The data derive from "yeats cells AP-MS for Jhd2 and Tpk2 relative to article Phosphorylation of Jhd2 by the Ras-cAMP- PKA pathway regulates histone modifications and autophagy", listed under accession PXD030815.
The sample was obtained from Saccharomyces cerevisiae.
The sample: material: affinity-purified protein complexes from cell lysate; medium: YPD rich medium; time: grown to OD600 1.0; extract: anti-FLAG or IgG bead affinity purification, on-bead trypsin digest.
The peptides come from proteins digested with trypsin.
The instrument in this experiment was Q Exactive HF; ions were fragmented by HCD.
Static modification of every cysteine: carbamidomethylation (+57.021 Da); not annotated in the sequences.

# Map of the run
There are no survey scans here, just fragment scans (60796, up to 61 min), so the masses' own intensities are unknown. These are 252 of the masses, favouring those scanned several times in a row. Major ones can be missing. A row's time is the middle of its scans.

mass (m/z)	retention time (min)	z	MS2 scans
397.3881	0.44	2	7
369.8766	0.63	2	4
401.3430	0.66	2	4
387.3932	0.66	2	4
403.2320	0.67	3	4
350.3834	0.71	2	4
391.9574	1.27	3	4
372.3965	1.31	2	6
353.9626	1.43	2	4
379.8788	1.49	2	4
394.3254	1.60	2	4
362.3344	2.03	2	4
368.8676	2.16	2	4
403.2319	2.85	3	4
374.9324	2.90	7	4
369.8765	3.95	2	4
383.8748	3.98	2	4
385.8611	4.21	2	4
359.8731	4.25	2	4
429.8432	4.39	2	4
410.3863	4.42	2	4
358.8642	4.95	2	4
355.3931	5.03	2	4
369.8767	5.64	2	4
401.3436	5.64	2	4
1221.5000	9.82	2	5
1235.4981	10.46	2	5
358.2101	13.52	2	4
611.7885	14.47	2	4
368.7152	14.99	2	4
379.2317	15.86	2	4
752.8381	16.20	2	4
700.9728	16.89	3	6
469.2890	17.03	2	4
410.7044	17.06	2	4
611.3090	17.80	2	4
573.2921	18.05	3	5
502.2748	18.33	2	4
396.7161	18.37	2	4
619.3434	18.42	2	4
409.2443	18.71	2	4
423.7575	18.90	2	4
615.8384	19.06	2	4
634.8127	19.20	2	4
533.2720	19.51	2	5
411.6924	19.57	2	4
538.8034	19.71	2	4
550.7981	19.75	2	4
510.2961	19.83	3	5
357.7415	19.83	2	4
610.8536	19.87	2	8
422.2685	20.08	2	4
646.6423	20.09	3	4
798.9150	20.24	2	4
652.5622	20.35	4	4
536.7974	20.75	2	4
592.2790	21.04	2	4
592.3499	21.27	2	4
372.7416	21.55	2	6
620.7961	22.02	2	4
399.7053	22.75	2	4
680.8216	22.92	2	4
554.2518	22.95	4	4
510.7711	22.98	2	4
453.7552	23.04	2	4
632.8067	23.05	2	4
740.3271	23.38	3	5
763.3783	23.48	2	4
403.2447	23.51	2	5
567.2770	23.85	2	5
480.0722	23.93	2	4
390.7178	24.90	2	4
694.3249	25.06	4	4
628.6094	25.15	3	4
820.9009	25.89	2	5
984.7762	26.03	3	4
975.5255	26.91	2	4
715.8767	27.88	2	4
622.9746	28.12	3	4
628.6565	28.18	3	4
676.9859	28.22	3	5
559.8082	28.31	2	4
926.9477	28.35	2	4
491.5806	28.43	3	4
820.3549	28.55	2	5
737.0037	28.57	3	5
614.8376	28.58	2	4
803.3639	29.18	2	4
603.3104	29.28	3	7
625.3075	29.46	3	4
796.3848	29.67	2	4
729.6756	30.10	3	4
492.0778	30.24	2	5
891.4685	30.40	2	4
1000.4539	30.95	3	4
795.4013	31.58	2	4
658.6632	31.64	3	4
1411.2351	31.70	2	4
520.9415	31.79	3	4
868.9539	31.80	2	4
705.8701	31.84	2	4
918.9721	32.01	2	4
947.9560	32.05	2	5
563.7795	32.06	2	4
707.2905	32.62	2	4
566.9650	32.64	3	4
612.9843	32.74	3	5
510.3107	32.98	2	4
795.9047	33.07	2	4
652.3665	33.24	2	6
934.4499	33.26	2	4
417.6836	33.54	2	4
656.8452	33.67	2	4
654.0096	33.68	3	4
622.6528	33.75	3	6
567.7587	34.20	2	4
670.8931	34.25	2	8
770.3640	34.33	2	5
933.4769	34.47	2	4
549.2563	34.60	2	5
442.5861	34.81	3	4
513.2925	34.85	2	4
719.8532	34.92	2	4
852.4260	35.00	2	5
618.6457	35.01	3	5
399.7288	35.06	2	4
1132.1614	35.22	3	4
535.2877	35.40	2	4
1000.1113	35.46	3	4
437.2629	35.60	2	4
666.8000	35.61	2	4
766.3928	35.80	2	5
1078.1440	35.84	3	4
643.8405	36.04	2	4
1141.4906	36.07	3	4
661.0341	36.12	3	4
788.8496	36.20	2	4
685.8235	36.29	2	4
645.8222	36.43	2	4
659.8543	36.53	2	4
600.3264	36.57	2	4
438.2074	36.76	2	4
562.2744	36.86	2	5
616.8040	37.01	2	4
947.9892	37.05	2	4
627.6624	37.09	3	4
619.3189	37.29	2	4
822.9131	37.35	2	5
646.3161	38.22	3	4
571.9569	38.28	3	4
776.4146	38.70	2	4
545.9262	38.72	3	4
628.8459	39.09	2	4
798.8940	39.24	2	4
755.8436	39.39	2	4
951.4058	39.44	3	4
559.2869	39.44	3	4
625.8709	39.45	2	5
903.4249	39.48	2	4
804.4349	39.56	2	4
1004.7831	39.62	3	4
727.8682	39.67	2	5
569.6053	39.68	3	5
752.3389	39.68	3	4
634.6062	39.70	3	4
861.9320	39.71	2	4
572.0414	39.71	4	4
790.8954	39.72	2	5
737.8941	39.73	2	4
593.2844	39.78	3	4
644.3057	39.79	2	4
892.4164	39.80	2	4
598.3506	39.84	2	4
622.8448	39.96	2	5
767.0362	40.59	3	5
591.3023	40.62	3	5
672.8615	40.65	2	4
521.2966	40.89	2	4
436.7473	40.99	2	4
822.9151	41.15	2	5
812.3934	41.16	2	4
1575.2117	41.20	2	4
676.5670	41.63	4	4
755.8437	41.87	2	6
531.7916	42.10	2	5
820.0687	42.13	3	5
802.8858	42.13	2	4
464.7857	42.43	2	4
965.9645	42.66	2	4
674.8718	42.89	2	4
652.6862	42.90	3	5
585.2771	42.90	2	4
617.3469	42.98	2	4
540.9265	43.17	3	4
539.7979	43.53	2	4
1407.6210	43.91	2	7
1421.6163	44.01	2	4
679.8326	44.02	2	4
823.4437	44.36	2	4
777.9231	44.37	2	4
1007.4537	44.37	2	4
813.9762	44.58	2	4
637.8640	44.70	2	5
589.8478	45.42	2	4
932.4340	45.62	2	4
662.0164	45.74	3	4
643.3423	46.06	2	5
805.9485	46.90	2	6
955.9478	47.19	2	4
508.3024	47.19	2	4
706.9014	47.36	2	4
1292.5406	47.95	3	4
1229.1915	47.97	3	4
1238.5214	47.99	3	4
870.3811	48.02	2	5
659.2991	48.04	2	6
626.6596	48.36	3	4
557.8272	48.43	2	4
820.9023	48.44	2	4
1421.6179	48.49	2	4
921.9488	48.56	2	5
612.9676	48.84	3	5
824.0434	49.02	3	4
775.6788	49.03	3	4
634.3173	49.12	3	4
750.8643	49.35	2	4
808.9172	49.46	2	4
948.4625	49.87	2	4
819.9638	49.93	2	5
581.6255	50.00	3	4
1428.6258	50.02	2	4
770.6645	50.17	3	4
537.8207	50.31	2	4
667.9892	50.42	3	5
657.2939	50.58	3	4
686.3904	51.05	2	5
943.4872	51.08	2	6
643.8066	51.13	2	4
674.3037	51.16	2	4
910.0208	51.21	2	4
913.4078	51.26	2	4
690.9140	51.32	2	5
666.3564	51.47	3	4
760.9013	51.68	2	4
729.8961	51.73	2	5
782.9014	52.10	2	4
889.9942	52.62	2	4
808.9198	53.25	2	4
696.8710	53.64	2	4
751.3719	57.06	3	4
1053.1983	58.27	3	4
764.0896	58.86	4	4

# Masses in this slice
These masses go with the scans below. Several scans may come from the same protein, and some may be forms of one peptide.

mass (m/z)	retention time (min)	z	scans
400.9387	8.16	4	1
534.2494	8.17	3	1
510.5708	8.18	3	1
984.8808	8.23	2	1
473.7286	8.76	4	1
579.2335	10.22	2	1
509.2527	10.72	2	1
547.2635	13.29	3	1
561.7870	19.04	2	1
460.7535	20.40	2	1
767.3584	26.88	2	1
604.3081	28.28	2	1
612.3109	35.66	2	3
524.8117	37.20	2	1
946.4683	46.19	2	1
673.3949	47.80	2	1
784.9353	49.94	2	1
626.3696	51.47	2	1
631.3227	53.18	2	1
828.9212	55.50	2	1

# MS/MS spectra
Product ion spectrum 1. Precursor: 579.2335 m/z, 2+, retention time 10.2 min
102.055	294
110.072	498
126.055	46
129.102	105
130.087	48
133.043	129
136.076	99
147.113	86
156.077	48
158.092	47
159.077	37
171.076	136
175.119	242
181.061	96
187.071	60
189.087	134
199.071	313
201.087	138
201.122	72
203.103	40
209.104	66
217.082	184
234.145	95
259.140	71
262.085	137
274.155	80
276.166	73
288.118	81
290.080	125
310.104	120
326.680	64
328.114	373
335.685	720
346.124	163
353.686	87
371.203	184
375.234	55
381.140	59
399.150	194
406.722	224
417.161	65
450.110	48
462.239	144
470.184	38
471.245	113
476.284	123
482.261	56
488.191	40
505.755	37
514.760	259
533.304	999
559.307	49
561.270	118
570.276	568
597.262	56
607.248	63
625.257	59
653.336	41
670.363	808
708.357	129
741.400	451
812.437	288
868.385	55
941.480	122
Peptide candidates:
* CECPETFSK	very likely
Protein: 2-dehydropantoate 2-reductase (PAN5, P38787)
Fragment annotation: 147.113 y1+; 234.145 y2+; 482.261 y4+; 708.357 y6+; 868.385 y7+; 290.080 b2+; 450.110 b3+; 129.102 y1-H2O+; 130.087 y1-NH3+; 133.043 a1+; 262.085 a2+; 102.055 immonium E

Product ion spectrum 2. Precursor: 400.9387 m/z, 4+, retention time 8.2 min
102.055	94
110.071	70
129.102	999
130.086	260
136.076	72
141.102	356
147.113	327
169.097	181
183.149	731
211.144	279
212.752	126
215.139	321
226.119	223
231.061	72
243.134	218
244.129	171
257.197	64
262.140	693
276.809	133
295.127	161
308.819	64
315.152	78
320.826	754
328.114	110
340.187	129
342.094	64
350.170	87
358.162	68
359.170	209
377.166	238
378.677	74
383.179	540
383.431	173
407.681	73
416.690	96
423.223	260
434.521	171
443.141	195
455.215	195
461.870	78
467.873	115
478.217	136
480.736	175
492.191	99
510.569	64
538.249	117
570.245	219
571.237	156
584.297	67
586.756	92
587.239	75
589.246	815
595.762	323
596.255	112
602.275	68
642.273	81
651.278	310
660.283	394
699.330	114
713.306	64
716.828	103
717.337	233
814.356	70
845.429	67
Peptide candidates:
* APLEDDDKKPDDDK	near certain
Protein: 26S proteasome regulatory subunit 7 homolog (RPT1, P33299)
Fragment annotation: 147.113 y1+; 262.140 y2+; 377.166 y3+; 492.191 y4+; 589.246 y5+; 295.127 y5++; 717.337 y6+; 359.170 y6++; 845.429 y7+; 423.223 y7++; 480.736 y8++; 320.826 y8+++; 538.249 y9++; 595.762 y10++; 660.283 y11++; 716.828 y12++; 478.217 y12+++; 510.569 y13+++; 383.179 y13++++; 169.097 b2+; 129.102 y1-H2O+; 130.086 y1-NH3+; 244.129 y2-H2O+; 571.237 y5-H2O+; 699.330 y6-H2O+; 350.170 y6-H2O++; 586.756 y10-H2O++; 651.278 y11-H2O++; 141.102 a2+; 183.149 int PL-CO; 211.144 int PL; 215.139 int LE-CO; 231.061 int DD; 243.134 int LE; 257.197 int KK; 328.114 int PDD; 340.187 int PLE; 358.162 int LED; 443.141 int PDDD; 455.215 int PLED; 570.245 int PLEDD; 102.055 immonium E; 383.431 y13++++ isotope

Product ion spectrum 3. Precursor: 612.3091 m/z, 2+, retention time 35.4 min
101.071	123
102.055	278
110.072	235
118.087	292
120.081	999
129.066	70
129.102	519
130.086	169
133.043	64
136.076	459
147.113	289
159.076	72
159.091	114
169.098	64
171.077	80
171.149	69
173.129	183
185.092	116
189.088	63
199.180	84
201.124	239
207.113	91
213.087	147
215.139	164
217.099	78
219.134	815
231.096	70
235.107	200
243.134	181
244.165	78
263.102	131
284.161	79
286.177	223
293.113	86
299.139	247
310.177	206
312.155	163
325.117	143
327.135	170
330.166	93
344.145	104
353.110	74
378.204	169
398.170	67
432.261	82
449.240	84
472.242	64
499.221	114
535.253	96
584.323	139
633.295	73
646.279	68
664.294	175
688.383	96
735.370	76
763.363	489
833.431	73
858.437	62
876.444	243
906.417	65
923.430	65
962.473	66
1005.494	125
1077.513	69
Peptide candidates:
* SGFKDEVLETV	near certain
Protein: Small ribosomal subunit protein eS1B (RPS1B, P23248)
Fragment annotation: 118.087 y1+; 219.134 y2+; 535.253 b5+; 664.294 b6+; 763.363 b7+; 876.444 b8+; 1005.494 b9+; 201.124 y2-H2O+; 330.166 y3-H2O+; 646.279 b6-H2O+; 858.437 b8-H2O+; 735.370 a7+; 344.145 int DEV; 472.242 int KDEV; 102.055 immonium E; 120.081 immonium F

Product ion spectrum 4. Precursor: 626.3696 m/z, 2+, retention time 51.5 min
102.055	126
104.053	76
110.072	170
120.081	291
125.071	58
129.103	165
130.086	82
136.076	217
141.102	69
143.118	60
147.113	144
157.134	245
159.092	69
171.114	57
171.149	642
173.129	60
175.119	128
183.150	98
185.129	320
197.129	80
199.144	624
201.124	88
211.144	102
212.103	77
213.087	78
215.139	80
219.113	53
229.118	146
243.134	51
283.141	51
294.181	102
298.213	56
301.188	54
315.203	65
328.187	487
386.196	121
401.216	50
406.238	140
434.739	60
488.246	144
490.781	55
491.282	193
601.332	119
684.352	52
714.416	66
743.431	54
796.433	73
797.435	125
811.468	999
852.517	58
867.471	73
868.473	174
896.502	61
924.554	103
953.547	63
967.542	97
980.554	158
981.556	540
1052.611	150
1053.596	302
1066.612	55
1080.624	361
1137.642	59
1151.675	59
Peptide candidates:
* VVELPLLSPER	near certain
Protein: 26S proteasome regulatory subunit 7 homolog (RPT1, P33299)
Fragment annotation: 175.119 y1+; 401.216 y3+; 488.246 y4+; 601.332 y5+; 714.416 y6+; 811.468 y7+; 406.238 y7++; 924.554 y8+; 1053.596 y9+; 199.144 b2+; 328.187 b3+; 171.149 a2+; 102.055 immonium E

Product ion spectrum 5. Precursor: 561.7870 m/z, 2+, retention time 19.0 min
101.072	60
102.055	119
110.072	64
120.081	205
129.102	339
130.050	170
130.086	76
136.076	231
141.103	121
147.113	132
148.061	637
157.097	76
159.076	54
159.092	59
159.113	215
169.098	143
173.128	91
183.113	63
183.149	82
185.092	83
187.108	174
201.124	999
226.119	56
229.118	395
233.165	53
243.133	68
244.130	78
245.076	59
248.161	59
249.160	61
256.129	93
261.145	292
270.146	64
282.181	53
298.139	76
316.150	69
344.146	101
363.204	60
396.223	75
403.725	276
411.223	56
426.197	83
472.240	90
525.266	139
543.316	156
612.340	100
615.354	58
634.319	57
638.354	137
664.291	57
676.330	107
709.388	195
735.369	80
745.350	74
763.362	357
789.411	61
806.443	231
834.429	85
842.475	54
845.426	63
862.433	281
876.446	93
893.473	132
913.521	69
Peptide candidates:
* VSGFKDEVLE	near certain
Protein: Small ribosomal subunit protein eS1B (RPS1B, P23248)
Fragment annotation: 148.061 y1+; 261.145 y2+; 187.108 b2+; 244.130 b3+; 634.319 b6+; 763.362 b7+; 862.433 b8+; 130.050 y1-H2O+; 243.133 y2-H2O+; 169.098 b2-H2O+; 226.119 b3-H2O+; 745.350 b7-H2O+; 159.113 a2+; 735.369 a7+; 344.146 int DEV; 472.240 int KDEV; 102.055 immonium E; 120.081 immonium F

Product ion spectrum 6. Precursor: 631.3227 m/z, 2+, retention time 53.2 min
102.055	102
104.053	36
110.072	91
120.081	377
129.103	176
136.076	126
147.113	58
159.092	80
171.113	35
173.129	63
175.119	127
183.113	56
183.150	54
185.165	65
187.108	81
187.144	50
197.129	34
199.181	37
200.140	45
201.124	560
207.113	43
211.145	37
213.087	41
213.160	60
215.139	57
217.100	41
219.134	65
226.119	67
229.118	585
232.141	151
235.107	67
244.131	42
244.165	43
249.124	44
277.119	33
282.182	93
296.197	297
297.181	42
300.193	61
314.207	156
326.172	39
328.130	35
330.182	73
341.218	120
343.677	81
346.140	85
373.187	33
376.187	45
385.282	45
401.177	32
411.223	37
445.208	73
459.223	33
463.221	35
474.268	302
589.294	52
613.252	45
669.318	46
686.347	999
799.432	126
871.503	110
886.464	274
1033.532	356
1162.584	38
Peptide candidates:
* VEFSLPDLEGR	near certain
Protein: 26S proteasome regulatory subunit 7 homolog (RPT1, P33299)
Fragment annotation: 175.119 y1+; 232.141 y2+; 474.268 y4+; 589.294 y5+; 686.347 y6+; 343.677 y6++; 799.432 y7+; 886.464 y8+; 1033.532 y9+; 1162.584 y10+; 229.118 b2+; 376.187 b3+; 463.221 b4+; 669.318 y6-NH3+; 445.208 b4-H2O+; 201.124 a2+; 183.150 int LP-CO; 207.113 int FS-CO; 211.145 int LP; 213.087 int PD; 235.107 int FS; 249.124 int EF-CO; 277.119 int EF; 326.172 int LPD; 102.055 immonium E; 120.081 immonium F

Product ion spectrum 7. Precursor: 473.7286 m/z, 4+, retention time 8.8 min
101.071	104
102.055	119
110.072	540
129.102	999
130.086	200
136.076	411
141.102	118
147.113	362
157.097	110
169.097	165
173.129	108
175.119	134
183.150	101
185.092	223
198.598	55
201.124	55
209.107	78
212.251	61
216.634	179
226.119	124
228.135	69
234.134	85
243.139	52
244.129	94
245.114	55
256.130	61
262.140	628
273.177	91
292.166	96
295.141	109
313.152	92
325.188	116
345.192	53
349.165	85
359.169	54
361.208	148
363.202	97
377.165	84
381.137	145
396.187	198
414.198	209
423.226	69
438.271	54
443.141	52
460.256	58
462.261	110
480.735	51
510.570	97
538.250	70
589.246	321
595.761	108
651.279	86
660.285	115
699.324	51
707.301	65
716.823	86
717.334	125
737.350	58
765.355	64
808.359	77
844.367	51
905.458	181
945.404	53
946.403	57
Against scan 2, this peptide measures about 291.16 Da heavier. Shared peaks include scan 2's y6++, y7++, y8++, y9++, y10++, y11++, y12++ and y13+++. Shifted by that mass: that scan's b2+ to 460.256 (b4+ here).
Peptide candidates:
* YKAPLEDDDKKPDDDK	near certain
Protein: 26S proteasome regulatory subunit 7 homolog (RPT1, P33299)
Fragment annotation: 147.113 y1+; 262.140 y2+; 377.165 y3+; 589.246 y5+; 717.334 y6+; 359.169 y6++; 423.226 y7++; 480.735 y8++; 538.250 y9++; 595.761 y10++; 660.285 y11++; 716.823 y12++; 765.355 y13++; 510.570 y13+++; 292.166 b2+; 363.202 b3+; 460.256 b4+; 129.102 y1-H2O+; 130.086 y1-NH3+; 244.129 y2-H2O+; 245.114 y2-NH3+; 699.324 y6-H2O+; 651.279 y11-H2O++; 345.192 b3-H2O+; 443.141 int PDDD; 102.055 immonium E; 136.076 immonium Y

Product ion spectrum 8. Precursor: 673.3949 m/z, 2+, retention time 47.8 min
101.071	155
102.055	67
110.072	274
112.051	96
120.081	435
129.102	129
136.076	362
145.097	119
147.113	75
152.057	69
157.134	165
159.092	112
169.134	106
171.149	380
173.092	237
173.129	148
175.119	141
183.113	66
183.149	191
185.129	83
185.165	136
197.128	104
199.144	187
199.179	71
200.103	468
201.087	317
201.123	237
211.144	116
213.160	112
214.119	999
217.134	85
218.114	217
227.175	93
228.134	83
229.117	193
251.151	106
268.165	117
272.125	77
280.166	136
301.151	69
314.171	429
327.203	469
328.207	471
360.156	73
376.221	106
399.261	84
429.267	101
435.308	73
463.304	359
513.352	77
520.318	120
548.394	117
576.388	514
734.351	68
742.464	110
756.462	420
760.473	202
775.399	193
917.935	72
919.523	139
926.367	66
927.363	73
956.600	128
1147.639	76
Peptide candidates:
* VVDIYPGLIATGK	very likely
Protein: Uncharacterized WD repeat-containing protein YNL035C (YNL035C, P53962)
Fragment annotation: 147.113 y1+; 376.221 y4+; 756.462 y8+; 919.523 y9+; 1147.639 y11+; 199.144 b2+; 314.171 b3+; 129.102 y1-H2O+; 171.149 a2+; 136.076 immonium Y

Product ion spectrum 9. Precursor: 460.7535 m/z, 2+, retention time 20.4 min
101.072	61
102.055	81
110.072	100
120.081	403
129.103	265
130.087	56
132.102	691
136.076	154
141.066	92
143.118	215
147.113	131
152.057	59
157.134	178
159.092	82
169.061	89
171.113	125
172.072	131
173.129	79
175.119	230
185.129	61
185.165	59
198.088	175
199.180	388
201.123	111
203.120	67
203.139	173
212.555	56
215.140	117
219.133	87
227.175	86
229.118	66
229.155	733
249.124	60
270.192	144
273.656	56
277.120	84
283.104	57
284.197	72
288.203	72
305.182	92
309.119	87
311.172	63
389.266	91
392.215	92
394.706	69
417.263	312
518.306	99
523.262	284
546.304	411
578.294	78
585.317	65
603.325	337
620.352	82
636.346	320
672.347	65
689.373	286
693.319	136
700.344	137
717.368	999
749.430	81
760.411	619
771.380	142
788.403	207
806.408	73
Peptide candidates:
* LLDWSTGK selected as M+1	very likely
Protein: Uncharacterized WD repeat-containing protein YNL035C (YNL035C, P53962)
Fragment annotation: 147.113 y1+; 305.182 y3+; 392.215 y4+; 578.294 y5+; 693.319 y6+; 806.408 y7+; 227.175 b2+; 129.103 y1-H2O+; 130.087 y1-NH3+; 199.180 a2+; 159.092 immonium W

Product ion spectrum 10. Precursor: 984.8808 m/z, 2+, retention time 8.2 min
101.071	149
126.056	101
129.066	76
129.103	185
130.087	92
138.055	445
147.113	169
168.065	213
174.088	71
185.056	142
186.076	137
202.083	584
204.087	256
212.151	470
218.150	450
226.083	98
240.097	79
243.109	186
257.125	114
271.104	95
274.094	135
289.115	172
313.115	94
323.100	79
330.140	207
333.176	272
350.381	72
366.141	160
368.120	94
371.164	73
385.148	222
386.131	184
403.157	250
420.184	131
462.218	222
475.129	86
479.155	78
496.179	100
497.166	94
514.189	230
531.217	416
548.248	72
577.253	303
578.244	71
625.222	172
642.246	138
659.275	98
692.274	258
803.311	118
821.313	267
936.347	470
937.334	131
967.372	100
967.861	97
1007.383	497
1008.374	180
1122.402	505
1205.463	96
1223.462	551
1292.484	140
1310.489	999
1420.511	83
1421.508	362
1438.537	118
Peptide candidates:
* SNSNQQSTDADEDDEDAK	near certain
Protein: 26S proteasome regulatory subunit 7 homolog (RPT1, P33299)
Fragment annotation: 147.113 y1+; 218.150 y2+; 333.176 y3+; 462.218 y4+; 577.253 y5+; 692.274 y6+; 821.313 y7+; 936.347 y8+; 1007.383 y9+; 1122.402 y10+; 1223.462 y11+; 1310.489 y12+; 1438.537 y13+; 202.083 b2+; 289.115 b3+; 403.157 b4+; 531.217 b5+; 659.275 b6+; 129.103 y1-H2O+; 130.087 y1-NH3+; 803.311 y7-H2O+; 1292.484 y12-H2O+; 1421.508 y13-NH3+; 185.056 b2-NH3+; 271.104 b3-H2O+; 385.148 b4-H2O+; 386.131 b4-NH3+; 514.189 b5-NH3+; 642.246 b6-NH3+; 174.088 a2+; 243.109 int NQ; 257.125 int QQ; 330.140 int SNQ; 475.129 int DEDD; 101.071 immonium Q

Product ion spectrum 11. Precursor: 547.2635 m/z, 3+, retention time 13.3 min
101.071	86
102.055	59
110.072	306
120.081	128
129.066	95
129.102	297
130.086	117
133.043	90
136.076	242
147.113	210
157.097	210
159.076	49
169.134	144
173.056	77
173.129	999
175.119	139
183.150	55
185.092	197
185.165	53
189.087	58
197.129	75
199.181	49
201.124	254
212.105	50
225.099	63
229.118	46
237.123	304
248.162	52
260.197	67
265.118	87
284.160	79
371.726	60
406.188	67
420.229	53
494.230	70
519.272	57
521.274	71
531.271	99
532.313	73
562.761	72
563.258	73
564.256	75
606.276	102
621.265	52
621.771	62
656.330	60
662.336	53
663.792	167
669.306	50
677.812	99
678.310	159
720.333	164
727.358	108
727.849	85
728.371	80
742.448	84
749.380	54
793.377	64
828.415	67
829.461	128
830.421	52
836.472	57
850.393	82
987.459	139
Peptide candidates:
* SLIDSHHDDVTCIK	near certain
Protein: Uncharacterized WD repeat-containing protein YNL035C (YNL035C, P53962)
Fragment annotation: 147.113 y1+; 260.197 y2+; 420.229 y3+; 521.274 y4+; 850.393 y7+; 987.459 y8+; 494.230 y8++; 562.761 y9++; 606.276 y10++; 663.792 y11++; 720.333 y12++; 201.124 b2+; 129.102 y1-H2O+; 130.086 y1-NH3+; 173.129 a2+; 110.072 immonium H; 133.043 immonium C(cam)

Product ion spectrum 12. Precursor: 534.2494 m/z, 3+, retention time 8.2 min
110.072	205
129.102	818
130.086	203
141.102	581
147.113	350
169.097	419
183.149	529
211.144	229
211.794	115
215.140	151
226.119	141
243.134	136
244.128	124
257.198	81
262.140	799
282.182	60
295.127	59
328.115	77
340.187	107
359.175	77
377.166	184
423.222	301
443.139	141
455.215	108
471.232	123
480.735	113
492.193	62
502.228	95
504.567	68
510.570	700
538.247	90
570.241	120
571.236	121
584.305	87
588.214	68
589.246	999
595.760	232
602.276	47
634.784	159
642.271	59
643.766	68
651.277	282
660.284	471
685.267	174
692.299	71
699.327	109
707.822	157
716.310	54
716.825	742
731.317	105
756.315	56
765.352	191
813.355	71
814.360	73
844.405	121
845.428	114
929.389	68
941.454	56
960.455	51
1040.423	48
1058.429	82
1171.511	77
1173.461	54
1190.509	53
Same neutral mass as scan 2, at another charge and at about the same time. The peaks in common include that scan's y7+, y7++, y8++, y9++, y10++, y11++, y12++ and y13+++.
Peptide candidates:
* APLEDDDKKPDDDK	near certain
Protein: 26S proteasome regulatory subunit 7 homolog (RPT1, P33299)
Fragment annotation: 147.113 y1+; 262.140 y2+; 377.166 y3+; 492.193 y4+; 589.246 y5+; 295.127 y5++; 359.175 y6++; 845.428 y7+; 423.222 y7++; 960.455 y8+; 480.735 y8++; 538.247 y9++; 1190.509 y10+; 595.760 y10++; 660.284 y11++; 716.825 y12++; 765.352 y13++; 510.570 y13+++; 169.097 b2+; 282.182 b3+; 129.102 y1-H2O+; 130.086 y1-NH3+; 244.128 y2-H2O+; 571.236 y5-H2O+; 699.327 y6-H2O+; 651.277 y11-H2O++; 707.822 y12-H2O++; 141.102 a2+; 183.149 int PL-CO; 211.144 int PL; 215.140 int LE-CO; 243.134 int LE; 257.198 int KK; 328.115 int PDD; 340.187 int PLE; 443.139 int PDDD; 455.215 int PLED; 570.241 int PLEDD; 685.267 int PLEDDD

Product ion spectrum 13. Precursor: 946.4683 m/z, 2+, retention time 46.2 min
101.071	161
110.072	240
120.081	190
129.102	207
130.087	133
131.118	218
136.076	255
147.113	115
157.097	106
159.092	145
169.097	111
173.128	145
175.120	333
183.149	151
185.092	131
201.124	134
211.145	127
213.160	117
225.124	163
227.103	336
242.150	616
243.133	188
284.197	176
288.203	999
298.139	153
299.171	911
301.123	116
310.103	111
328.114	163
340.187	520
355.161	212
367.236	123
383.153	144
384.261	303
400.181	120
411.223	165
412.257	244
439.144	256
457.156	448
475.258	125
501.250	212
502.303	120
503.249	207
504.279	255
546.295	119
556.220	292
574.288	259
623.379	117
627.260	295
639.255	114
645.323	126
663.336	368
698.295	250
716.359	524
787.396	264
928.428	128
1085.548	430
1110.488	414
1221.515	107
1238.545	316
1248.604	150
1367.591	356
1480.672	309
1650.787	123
Peptide candidates:
* LQGILEQYCAPDTDIR	near certain
Protein: THO complex subunit THP2 (THP2, O13539)
Fragment annotation: 175.120 y1+; 288.203 y2+; 504.279 y4+; 716.359 y6+; 787.396 y7+; 1110.488 y9+; 1238.545 y10+; 1367.591 y11+; 1480.672 y12+; 1650.787 y14+; 242.150 b2+; 299.171 b3+; 412.257 b4+; 1221.515 y10-NH3+; 225.124 b2-NH3+; 384.261 a4+; 169.097 int AP; 243.133 int LE; 284.197 int GIL; 101.071 immonium Q; 136.076 immonium Y

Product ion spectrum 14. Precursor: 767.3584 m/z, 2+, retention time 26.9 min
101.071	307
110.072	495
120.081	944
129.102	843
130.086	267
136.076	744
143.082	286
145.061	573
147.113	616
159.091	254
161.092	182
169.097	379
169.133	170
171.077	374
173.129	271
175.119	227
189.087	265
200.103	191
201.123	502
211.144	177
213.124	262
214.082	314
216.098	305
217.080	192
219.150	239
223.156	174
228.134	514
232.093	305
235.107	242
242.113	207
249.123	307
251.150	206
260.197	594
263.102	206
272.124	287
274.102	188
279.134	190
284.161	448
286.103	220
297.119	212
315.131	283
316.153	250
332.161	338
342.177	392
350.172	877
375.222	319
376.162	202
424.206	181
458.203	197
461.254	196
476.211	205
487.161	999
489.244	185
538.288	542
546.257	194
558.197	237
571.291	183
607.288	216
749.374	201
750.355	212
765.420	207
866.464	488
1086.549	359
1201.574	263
Peptide candidates:
* SGSTDGYTNIYDLK	near certain
Protein: Uncharacterized WD repeat-containing protein YNL035C (YNL035C, P53962)
Fragment annotation: 147.113 y1+; 260.197 y2+; 375.222 y3+; 538.288 y4+; 765.420 y6+; 866.464 y7+; 1086.549 y9+; 1201.574 y10+; 145.061 b2+; 232.093 b3+; 129.102 y1-H2O+; 130.086 y1-NH3+; 214.082 b3-H2O+; 315.131 b4-H2O+; 274.102 int TDG; 136.076 immonium Y

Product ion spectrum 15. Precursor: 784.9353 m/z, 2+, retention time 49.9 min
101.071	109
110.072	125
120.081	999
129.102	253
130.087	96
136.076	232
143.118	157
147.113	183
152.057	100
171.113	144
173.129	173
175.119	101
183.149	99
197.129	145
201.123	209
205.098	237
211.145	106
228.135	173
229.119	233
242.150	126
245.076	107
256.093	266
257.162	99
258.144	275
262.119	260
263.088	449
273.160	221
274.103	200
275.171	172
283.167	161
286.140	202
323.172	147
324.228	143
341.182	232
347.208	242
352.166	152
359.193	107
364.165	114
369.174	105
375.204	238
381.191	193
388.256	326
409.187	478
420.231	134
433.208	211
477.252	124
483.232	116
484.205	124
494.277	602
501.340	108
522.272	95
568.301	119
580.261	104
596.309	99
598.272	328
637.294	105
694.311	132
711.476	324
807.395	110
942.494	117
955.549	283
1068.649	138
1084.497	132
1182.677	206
Peptide candidates:
* EGSINLDEPLIIQK	very likely
Protein: Uncharacterized WD repeat-containing protein YNL035C (YNL035C, P53962)
Fragment annotation: 147.113 y1+; 275.171 y2+; 388.256 y3+; 501.340 y4+; 711.476 y6+; 955.549 y8+; 1182.677 y10+; 274.103 b3+; 129.102 y1-H2O+; 130.087 y1-NH3+; 257.162 y2-H2O+; 258.144 y2-NH3+; 256.093 b3-H2O+; 369.174 b4-H2O+; 484.205 b5-NH3+; 596.309 b6-H2O+; 324.228 int PLI; 101.071 immonium Q

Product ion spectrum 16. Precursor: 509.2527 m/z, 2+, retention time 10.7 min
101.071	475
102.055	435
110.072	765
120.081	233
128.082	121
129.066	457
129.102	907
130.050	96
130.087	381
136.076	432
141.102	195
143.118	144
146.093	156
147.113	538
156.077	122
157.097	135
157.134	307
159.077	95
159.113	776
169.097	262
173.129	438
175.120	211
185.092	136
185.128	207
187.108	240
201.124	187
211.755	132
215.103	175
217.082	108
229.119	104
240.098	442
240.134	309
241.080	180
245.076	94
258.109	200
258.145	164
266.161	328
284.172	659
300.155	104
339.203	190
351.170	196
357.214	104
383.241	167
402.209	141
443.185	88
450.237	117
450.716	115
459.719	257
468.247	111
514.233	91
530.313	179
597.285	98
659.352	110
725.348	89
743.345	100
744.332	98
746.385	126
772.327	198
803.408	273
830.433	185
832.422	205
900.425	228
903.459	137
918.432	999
Peptide candidates:
* VN[Deamidated]GSEFVHK	near certain
Protein: 26S proteasome regulatory subunit 6B homolog (RPT3, P33298)
Fragment annotation: 147.113 y1+; 284.172 y2+; 383.241 y3+; 530.313 y4+; 659.352 y5+; 746.385 y6+; 803.408 y7+; 402.209 y7++; 918.432 y8+; 459.719 y8++; 215.103 b2+; 129.102 y1-H2O+; 130.087 y1-NH3+; 266.161 y2-H2O+; 900.425 y8-H2O+; 450.716 y8-H2O++; 187.108 a2+; 102.055 immonium E; 110.072 immonium H; 120.081 immonium F

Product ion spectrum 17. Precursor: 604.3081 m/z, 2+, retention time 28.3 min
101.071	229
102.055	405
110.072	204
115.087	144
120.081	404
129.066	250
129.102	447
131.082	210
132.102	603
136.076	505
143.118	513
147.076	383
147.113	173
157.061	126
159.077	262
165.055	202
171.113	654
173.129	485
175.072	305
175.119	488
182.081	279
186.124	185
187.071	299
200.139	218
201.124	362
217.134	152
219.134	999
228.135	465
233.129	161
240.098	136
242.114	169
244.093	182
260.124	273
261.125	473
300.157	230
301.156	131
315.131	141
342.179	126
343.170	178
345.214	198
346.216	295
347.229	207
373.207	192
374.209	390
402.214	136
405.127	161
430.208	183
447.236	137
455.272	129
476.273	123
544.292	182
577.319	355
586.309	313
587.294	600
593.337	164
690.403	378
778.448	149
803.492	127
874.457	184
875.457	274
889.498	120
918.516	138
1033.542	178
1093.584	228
Peptide candidates:
* SSDDLLTESLK	near certain
Protein: THO complex subunit THP2 (THP2, O13539)
Fragment annotation: 147.113 y1+; 347.229 y3+; 476.273 y4+; 577.319 y5+; 690.403 y6+; 803.492 y7+; 918.516 y8+; 1033.542 y9+; 175.072 b2+; 405.127 b4+; 129.102 y1-H2O+; 157.061 b2-H2O+; 147.076 a2+; 102.055 immonium E

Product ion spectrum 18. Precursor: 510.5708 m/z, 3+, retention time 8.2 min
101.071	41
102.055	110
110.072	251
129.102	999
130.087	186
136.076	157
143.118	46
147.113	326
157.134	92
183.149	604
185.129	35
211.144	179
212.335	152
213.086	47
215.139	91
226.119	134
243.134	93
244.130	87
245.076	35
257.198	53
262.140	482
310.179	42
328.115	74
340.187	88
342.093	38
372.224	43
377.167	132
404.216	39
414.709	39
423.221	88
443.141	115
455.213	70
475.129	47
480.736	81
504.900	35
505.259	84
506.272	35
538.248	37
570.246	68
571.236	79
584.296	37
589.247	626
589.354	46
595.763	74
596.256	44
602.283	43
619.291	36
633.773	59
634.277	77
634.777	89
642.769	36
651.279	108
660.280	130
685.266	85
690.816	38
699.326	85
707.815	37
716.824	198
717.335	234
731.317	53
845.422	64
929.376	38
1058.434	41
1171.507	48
Against scan 2, this peptide measures about 71.04 Da lighter. The peaks in common include scan 2's y5+, y6+, y7++, y8++, y9++, y10++, y11++ and y12++.
Peptide candidates:
* PLEDDDKKPDDDK	near certain
Protein: 26S proteasome regulatory subunit 7 homolog (RPT1, P33299)
Fragment annotation: 147.113 y1+; 262.140 y2+; 377.167 y3+; 589.247 y5+; 717.335 y6+; 423.221 y7++; 480.736 y8++; 538.248 y9++; 595.763 y10++; 660.280 y11++; 716.824 y12++; 211.144 b2+; 340.187 b3+; 455.213 b4+; 570.246 b5+; 685.266 b6+; 129.102 y1-H2O+; 130.087 y1-NH3+; 244.130 y2-H2O+; 571.236 y5-H2O+; 699.326 y6-H2O+; 414.709 y7-NH3++; 651.279 y11-H2O++; 707.815 y12-H2O++; 183.149 a2+; 504.900 precursor-NH3+++; 213.086 int PD; 215.139 int LE-CO; 243.134 int LE; 245.076 int ED; 257.198 int KK; 328.115 int PDD; 372.224 int DKK; 443.141 int PDDD; 475.129 int EDDD; 102.055 immonium E

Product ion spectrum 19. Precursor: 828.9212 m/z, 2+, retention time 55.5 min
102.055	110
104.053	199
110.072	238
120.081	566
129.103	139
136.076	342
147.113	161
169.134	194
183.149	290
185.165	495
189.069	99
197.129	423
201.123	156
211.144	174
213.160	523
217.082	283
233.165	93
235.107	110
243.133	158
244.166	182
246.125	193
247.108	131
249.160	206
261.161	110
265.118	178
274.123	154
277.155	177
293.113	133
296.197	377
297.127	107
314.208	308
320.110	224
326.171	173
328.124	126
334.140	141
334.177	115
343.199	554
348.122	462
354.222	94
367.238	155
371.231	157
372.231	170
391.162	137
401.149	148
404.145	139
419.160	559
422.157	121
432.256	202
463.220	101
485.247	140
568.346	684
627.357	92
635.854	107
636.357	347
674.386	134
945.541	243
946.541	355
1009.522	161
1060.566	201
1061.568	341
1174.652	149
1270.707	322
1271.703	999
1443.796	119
Peptide candidates:
* EYELLTLQEDYIK	very likely
Protein: 26S proteasome regulatory subunit 6B homolog (RPT3, P33298)
Fragment annotation: 147.113 y1+; 1009.522 y8+; 293.113 b2+; 422.157 b3+; 129.103 y1-H2O+; 404.145 b3-H2O+; 102.055 a1+; 265.118 a2+; 136.076 immonium Y

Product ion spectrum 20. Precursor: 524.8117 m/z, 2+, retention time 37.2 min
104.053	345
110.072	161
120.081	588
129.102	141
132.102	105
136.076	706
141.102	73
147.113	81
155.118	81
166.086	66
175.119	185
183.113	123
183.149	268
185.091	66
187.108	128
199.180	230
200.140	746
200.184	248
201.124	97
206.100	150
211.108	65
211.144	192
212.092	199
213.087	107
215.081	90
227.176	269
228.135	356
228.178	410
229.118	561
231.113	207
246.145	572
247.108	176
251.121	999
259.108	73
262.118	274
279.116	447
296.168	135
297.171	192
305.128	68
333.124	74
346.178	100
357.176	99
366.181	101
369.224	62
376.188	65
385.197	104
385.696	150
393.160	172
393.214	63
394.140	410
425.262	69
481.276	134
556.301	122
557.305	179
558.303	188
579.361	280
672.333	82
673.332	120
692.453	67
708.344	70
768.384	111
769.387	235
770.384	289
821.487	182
Peptide candidates:
* NIELPLPPR	likely
Protein: 26S proteasome regulatory subunit 7 homolog (RPT1, P33299), if the peptide is right
Fragment annotation: 175.119 y1+; 369.224 y3+; 579.361 y5+; 692.453 y6+; 821.487 y7+; 228.135 b2+; 357.176 b3+; 211.108 b2-NH3+; 200.140 a2+

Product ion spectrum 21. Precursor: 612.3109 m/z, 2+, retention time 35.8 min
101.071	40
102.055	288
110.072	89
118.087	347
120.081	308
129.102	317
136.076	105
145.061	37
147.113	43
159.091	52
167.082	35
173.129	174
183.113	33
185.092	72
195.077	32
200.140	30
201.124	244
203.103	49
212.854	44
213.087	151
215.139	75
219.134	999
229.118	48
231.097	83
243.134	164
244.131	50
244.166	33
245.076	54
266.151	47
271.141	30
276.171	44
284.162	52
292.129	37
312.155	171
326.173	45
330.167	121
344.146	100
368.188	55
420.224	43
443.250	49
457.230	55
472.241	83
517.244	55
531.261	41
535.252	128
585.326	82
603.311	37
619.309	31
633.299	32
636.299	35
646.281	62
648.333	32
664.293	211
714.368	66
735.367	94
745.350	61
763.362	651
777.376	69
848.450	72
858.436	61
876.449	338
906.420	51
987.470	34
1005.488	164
Same precursor as scan 3 and at about the same time. The peaks in common include that scan's b5+, b6+, b7+, b8+, b9+, y1+ and y2+.
Peptide candidates:
* SGFKDEVLETV	near certain
Protein: Small ribosomal subunit protein eS1B (RPS1B, P23248)
Fragment annotation: 118.087 y1+; 219.134 y2+; 145.061 b2+; 292.129 b3+; 420.224 b4+; 535.252 b5+; 664.293 b6+; 763.362 b7+; 876.449 b8+; 1005.488 b9+; 201.124 y2-H2O+; 330.167 y3-H2O+; 443.250 y4-H2O+; 517.244 b5-H2O+; 646.281 b6-H2O+; 745.350 b7-H2O+; 858.436 b8-H2O+; 987.470 b9-H2O+; 636.299 a6+; 735.367 a7+; 848.450 a8+; 603.311 precursor-H2O++; 203.103 int ET-CO; 213.087 int ET-H2O; 215.139 int LE-CO; 229.118 int EV; 231.097 int ET; 243.134 int LE; 244.131 int KD; 245.076 int DE; 276.171 int FK; 344.146 int DEV; 457.230 int DEVL; 472.241 int KDEV; 102.055 immonium E; 120.081 immonium F

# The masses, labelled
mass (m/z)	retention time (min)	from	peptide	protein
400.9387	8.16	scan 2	APLEDDDKKPDDDK	RPT1
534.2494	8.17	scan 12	APLEDDDKKPDDDK	RPT1
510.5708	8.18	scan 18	PLEDDDKKPDDDK	RPT1
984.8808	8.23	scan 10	SNSNQQSTDADEDDEDAK	RPT1
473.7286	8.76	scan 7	YKAPLEDDDKKPDDDK	RPT1
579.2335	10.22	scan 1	CECPETFSK	PAN5
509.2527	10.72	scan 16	VN[Deamidated]GSEFVHK	RPT3
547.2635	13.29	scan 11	SLIDSHHDDVTCIK	YNL035C
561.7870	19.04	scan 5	VSGFKDEVLE	RPS1B
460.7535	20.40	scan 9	LLDWSTGK selected as M+1	YNL035C
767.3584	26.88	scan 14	SGSTDGYTNIYDLK	YNL035C
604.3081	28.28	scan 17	SSDDLLTESLK	THP2
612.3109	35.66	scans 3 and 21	SGFKDEVLETV	RPS1B
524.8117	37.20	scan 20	NIELPLPPR (uncertain)	RPT1, if the peptide is right
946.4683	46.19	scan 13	LQGILEQYCAPDTDIR	THP2
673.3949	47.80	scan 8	VVDIYPGLIATGK	YNL035C
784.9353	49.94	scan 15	EGSINLDEPLIIQK	YNL035C
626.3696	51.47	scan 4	VVELPLLSPER	RPT1
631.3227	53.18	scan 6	VEFSLPDLEGR	RPT1
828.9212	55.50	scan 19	EYELLTLQEDYIK	RPT3

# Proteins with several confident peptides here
- Scans 2, 4, 6, 7, 10, 12 and 18: 6 peptides of 26S proteasome regulatory subunit 7 homolog (RPT1, P33299). These scans cover residues 10-25, 127-144, 224-234 and 375-385 of its 467 residues. Scan 20 may belong here too.
- Scans 3, 5 and 21: 2 peptides of Small ribosomal subunit protein eS1B (RPS1B, P23248). These scans cover residues 244-255 of its 255 residues.
- Scans 8, 9, 11, 14 and 15: 5 peptides of Uncharacterized WD repeat-containing protein YNL035C (YNL035C, P53962). These scans cover residues 40-47, 142-155, 166-179, 248-260 and 349-362 of its 389 residues.
- Scans 13 and 17: 2 peptides of THO complex subunit THP2 (THP2, O13539). These scans cover residues 42-52 and 153-168 of its 261 residues.
- Scans 16 and 19: 2 peptides of 26S proteasome regulatory subunit 6B homolog (RPT3, P33298). These scans cover residues 57-69 and 237-245 of its 428 residues.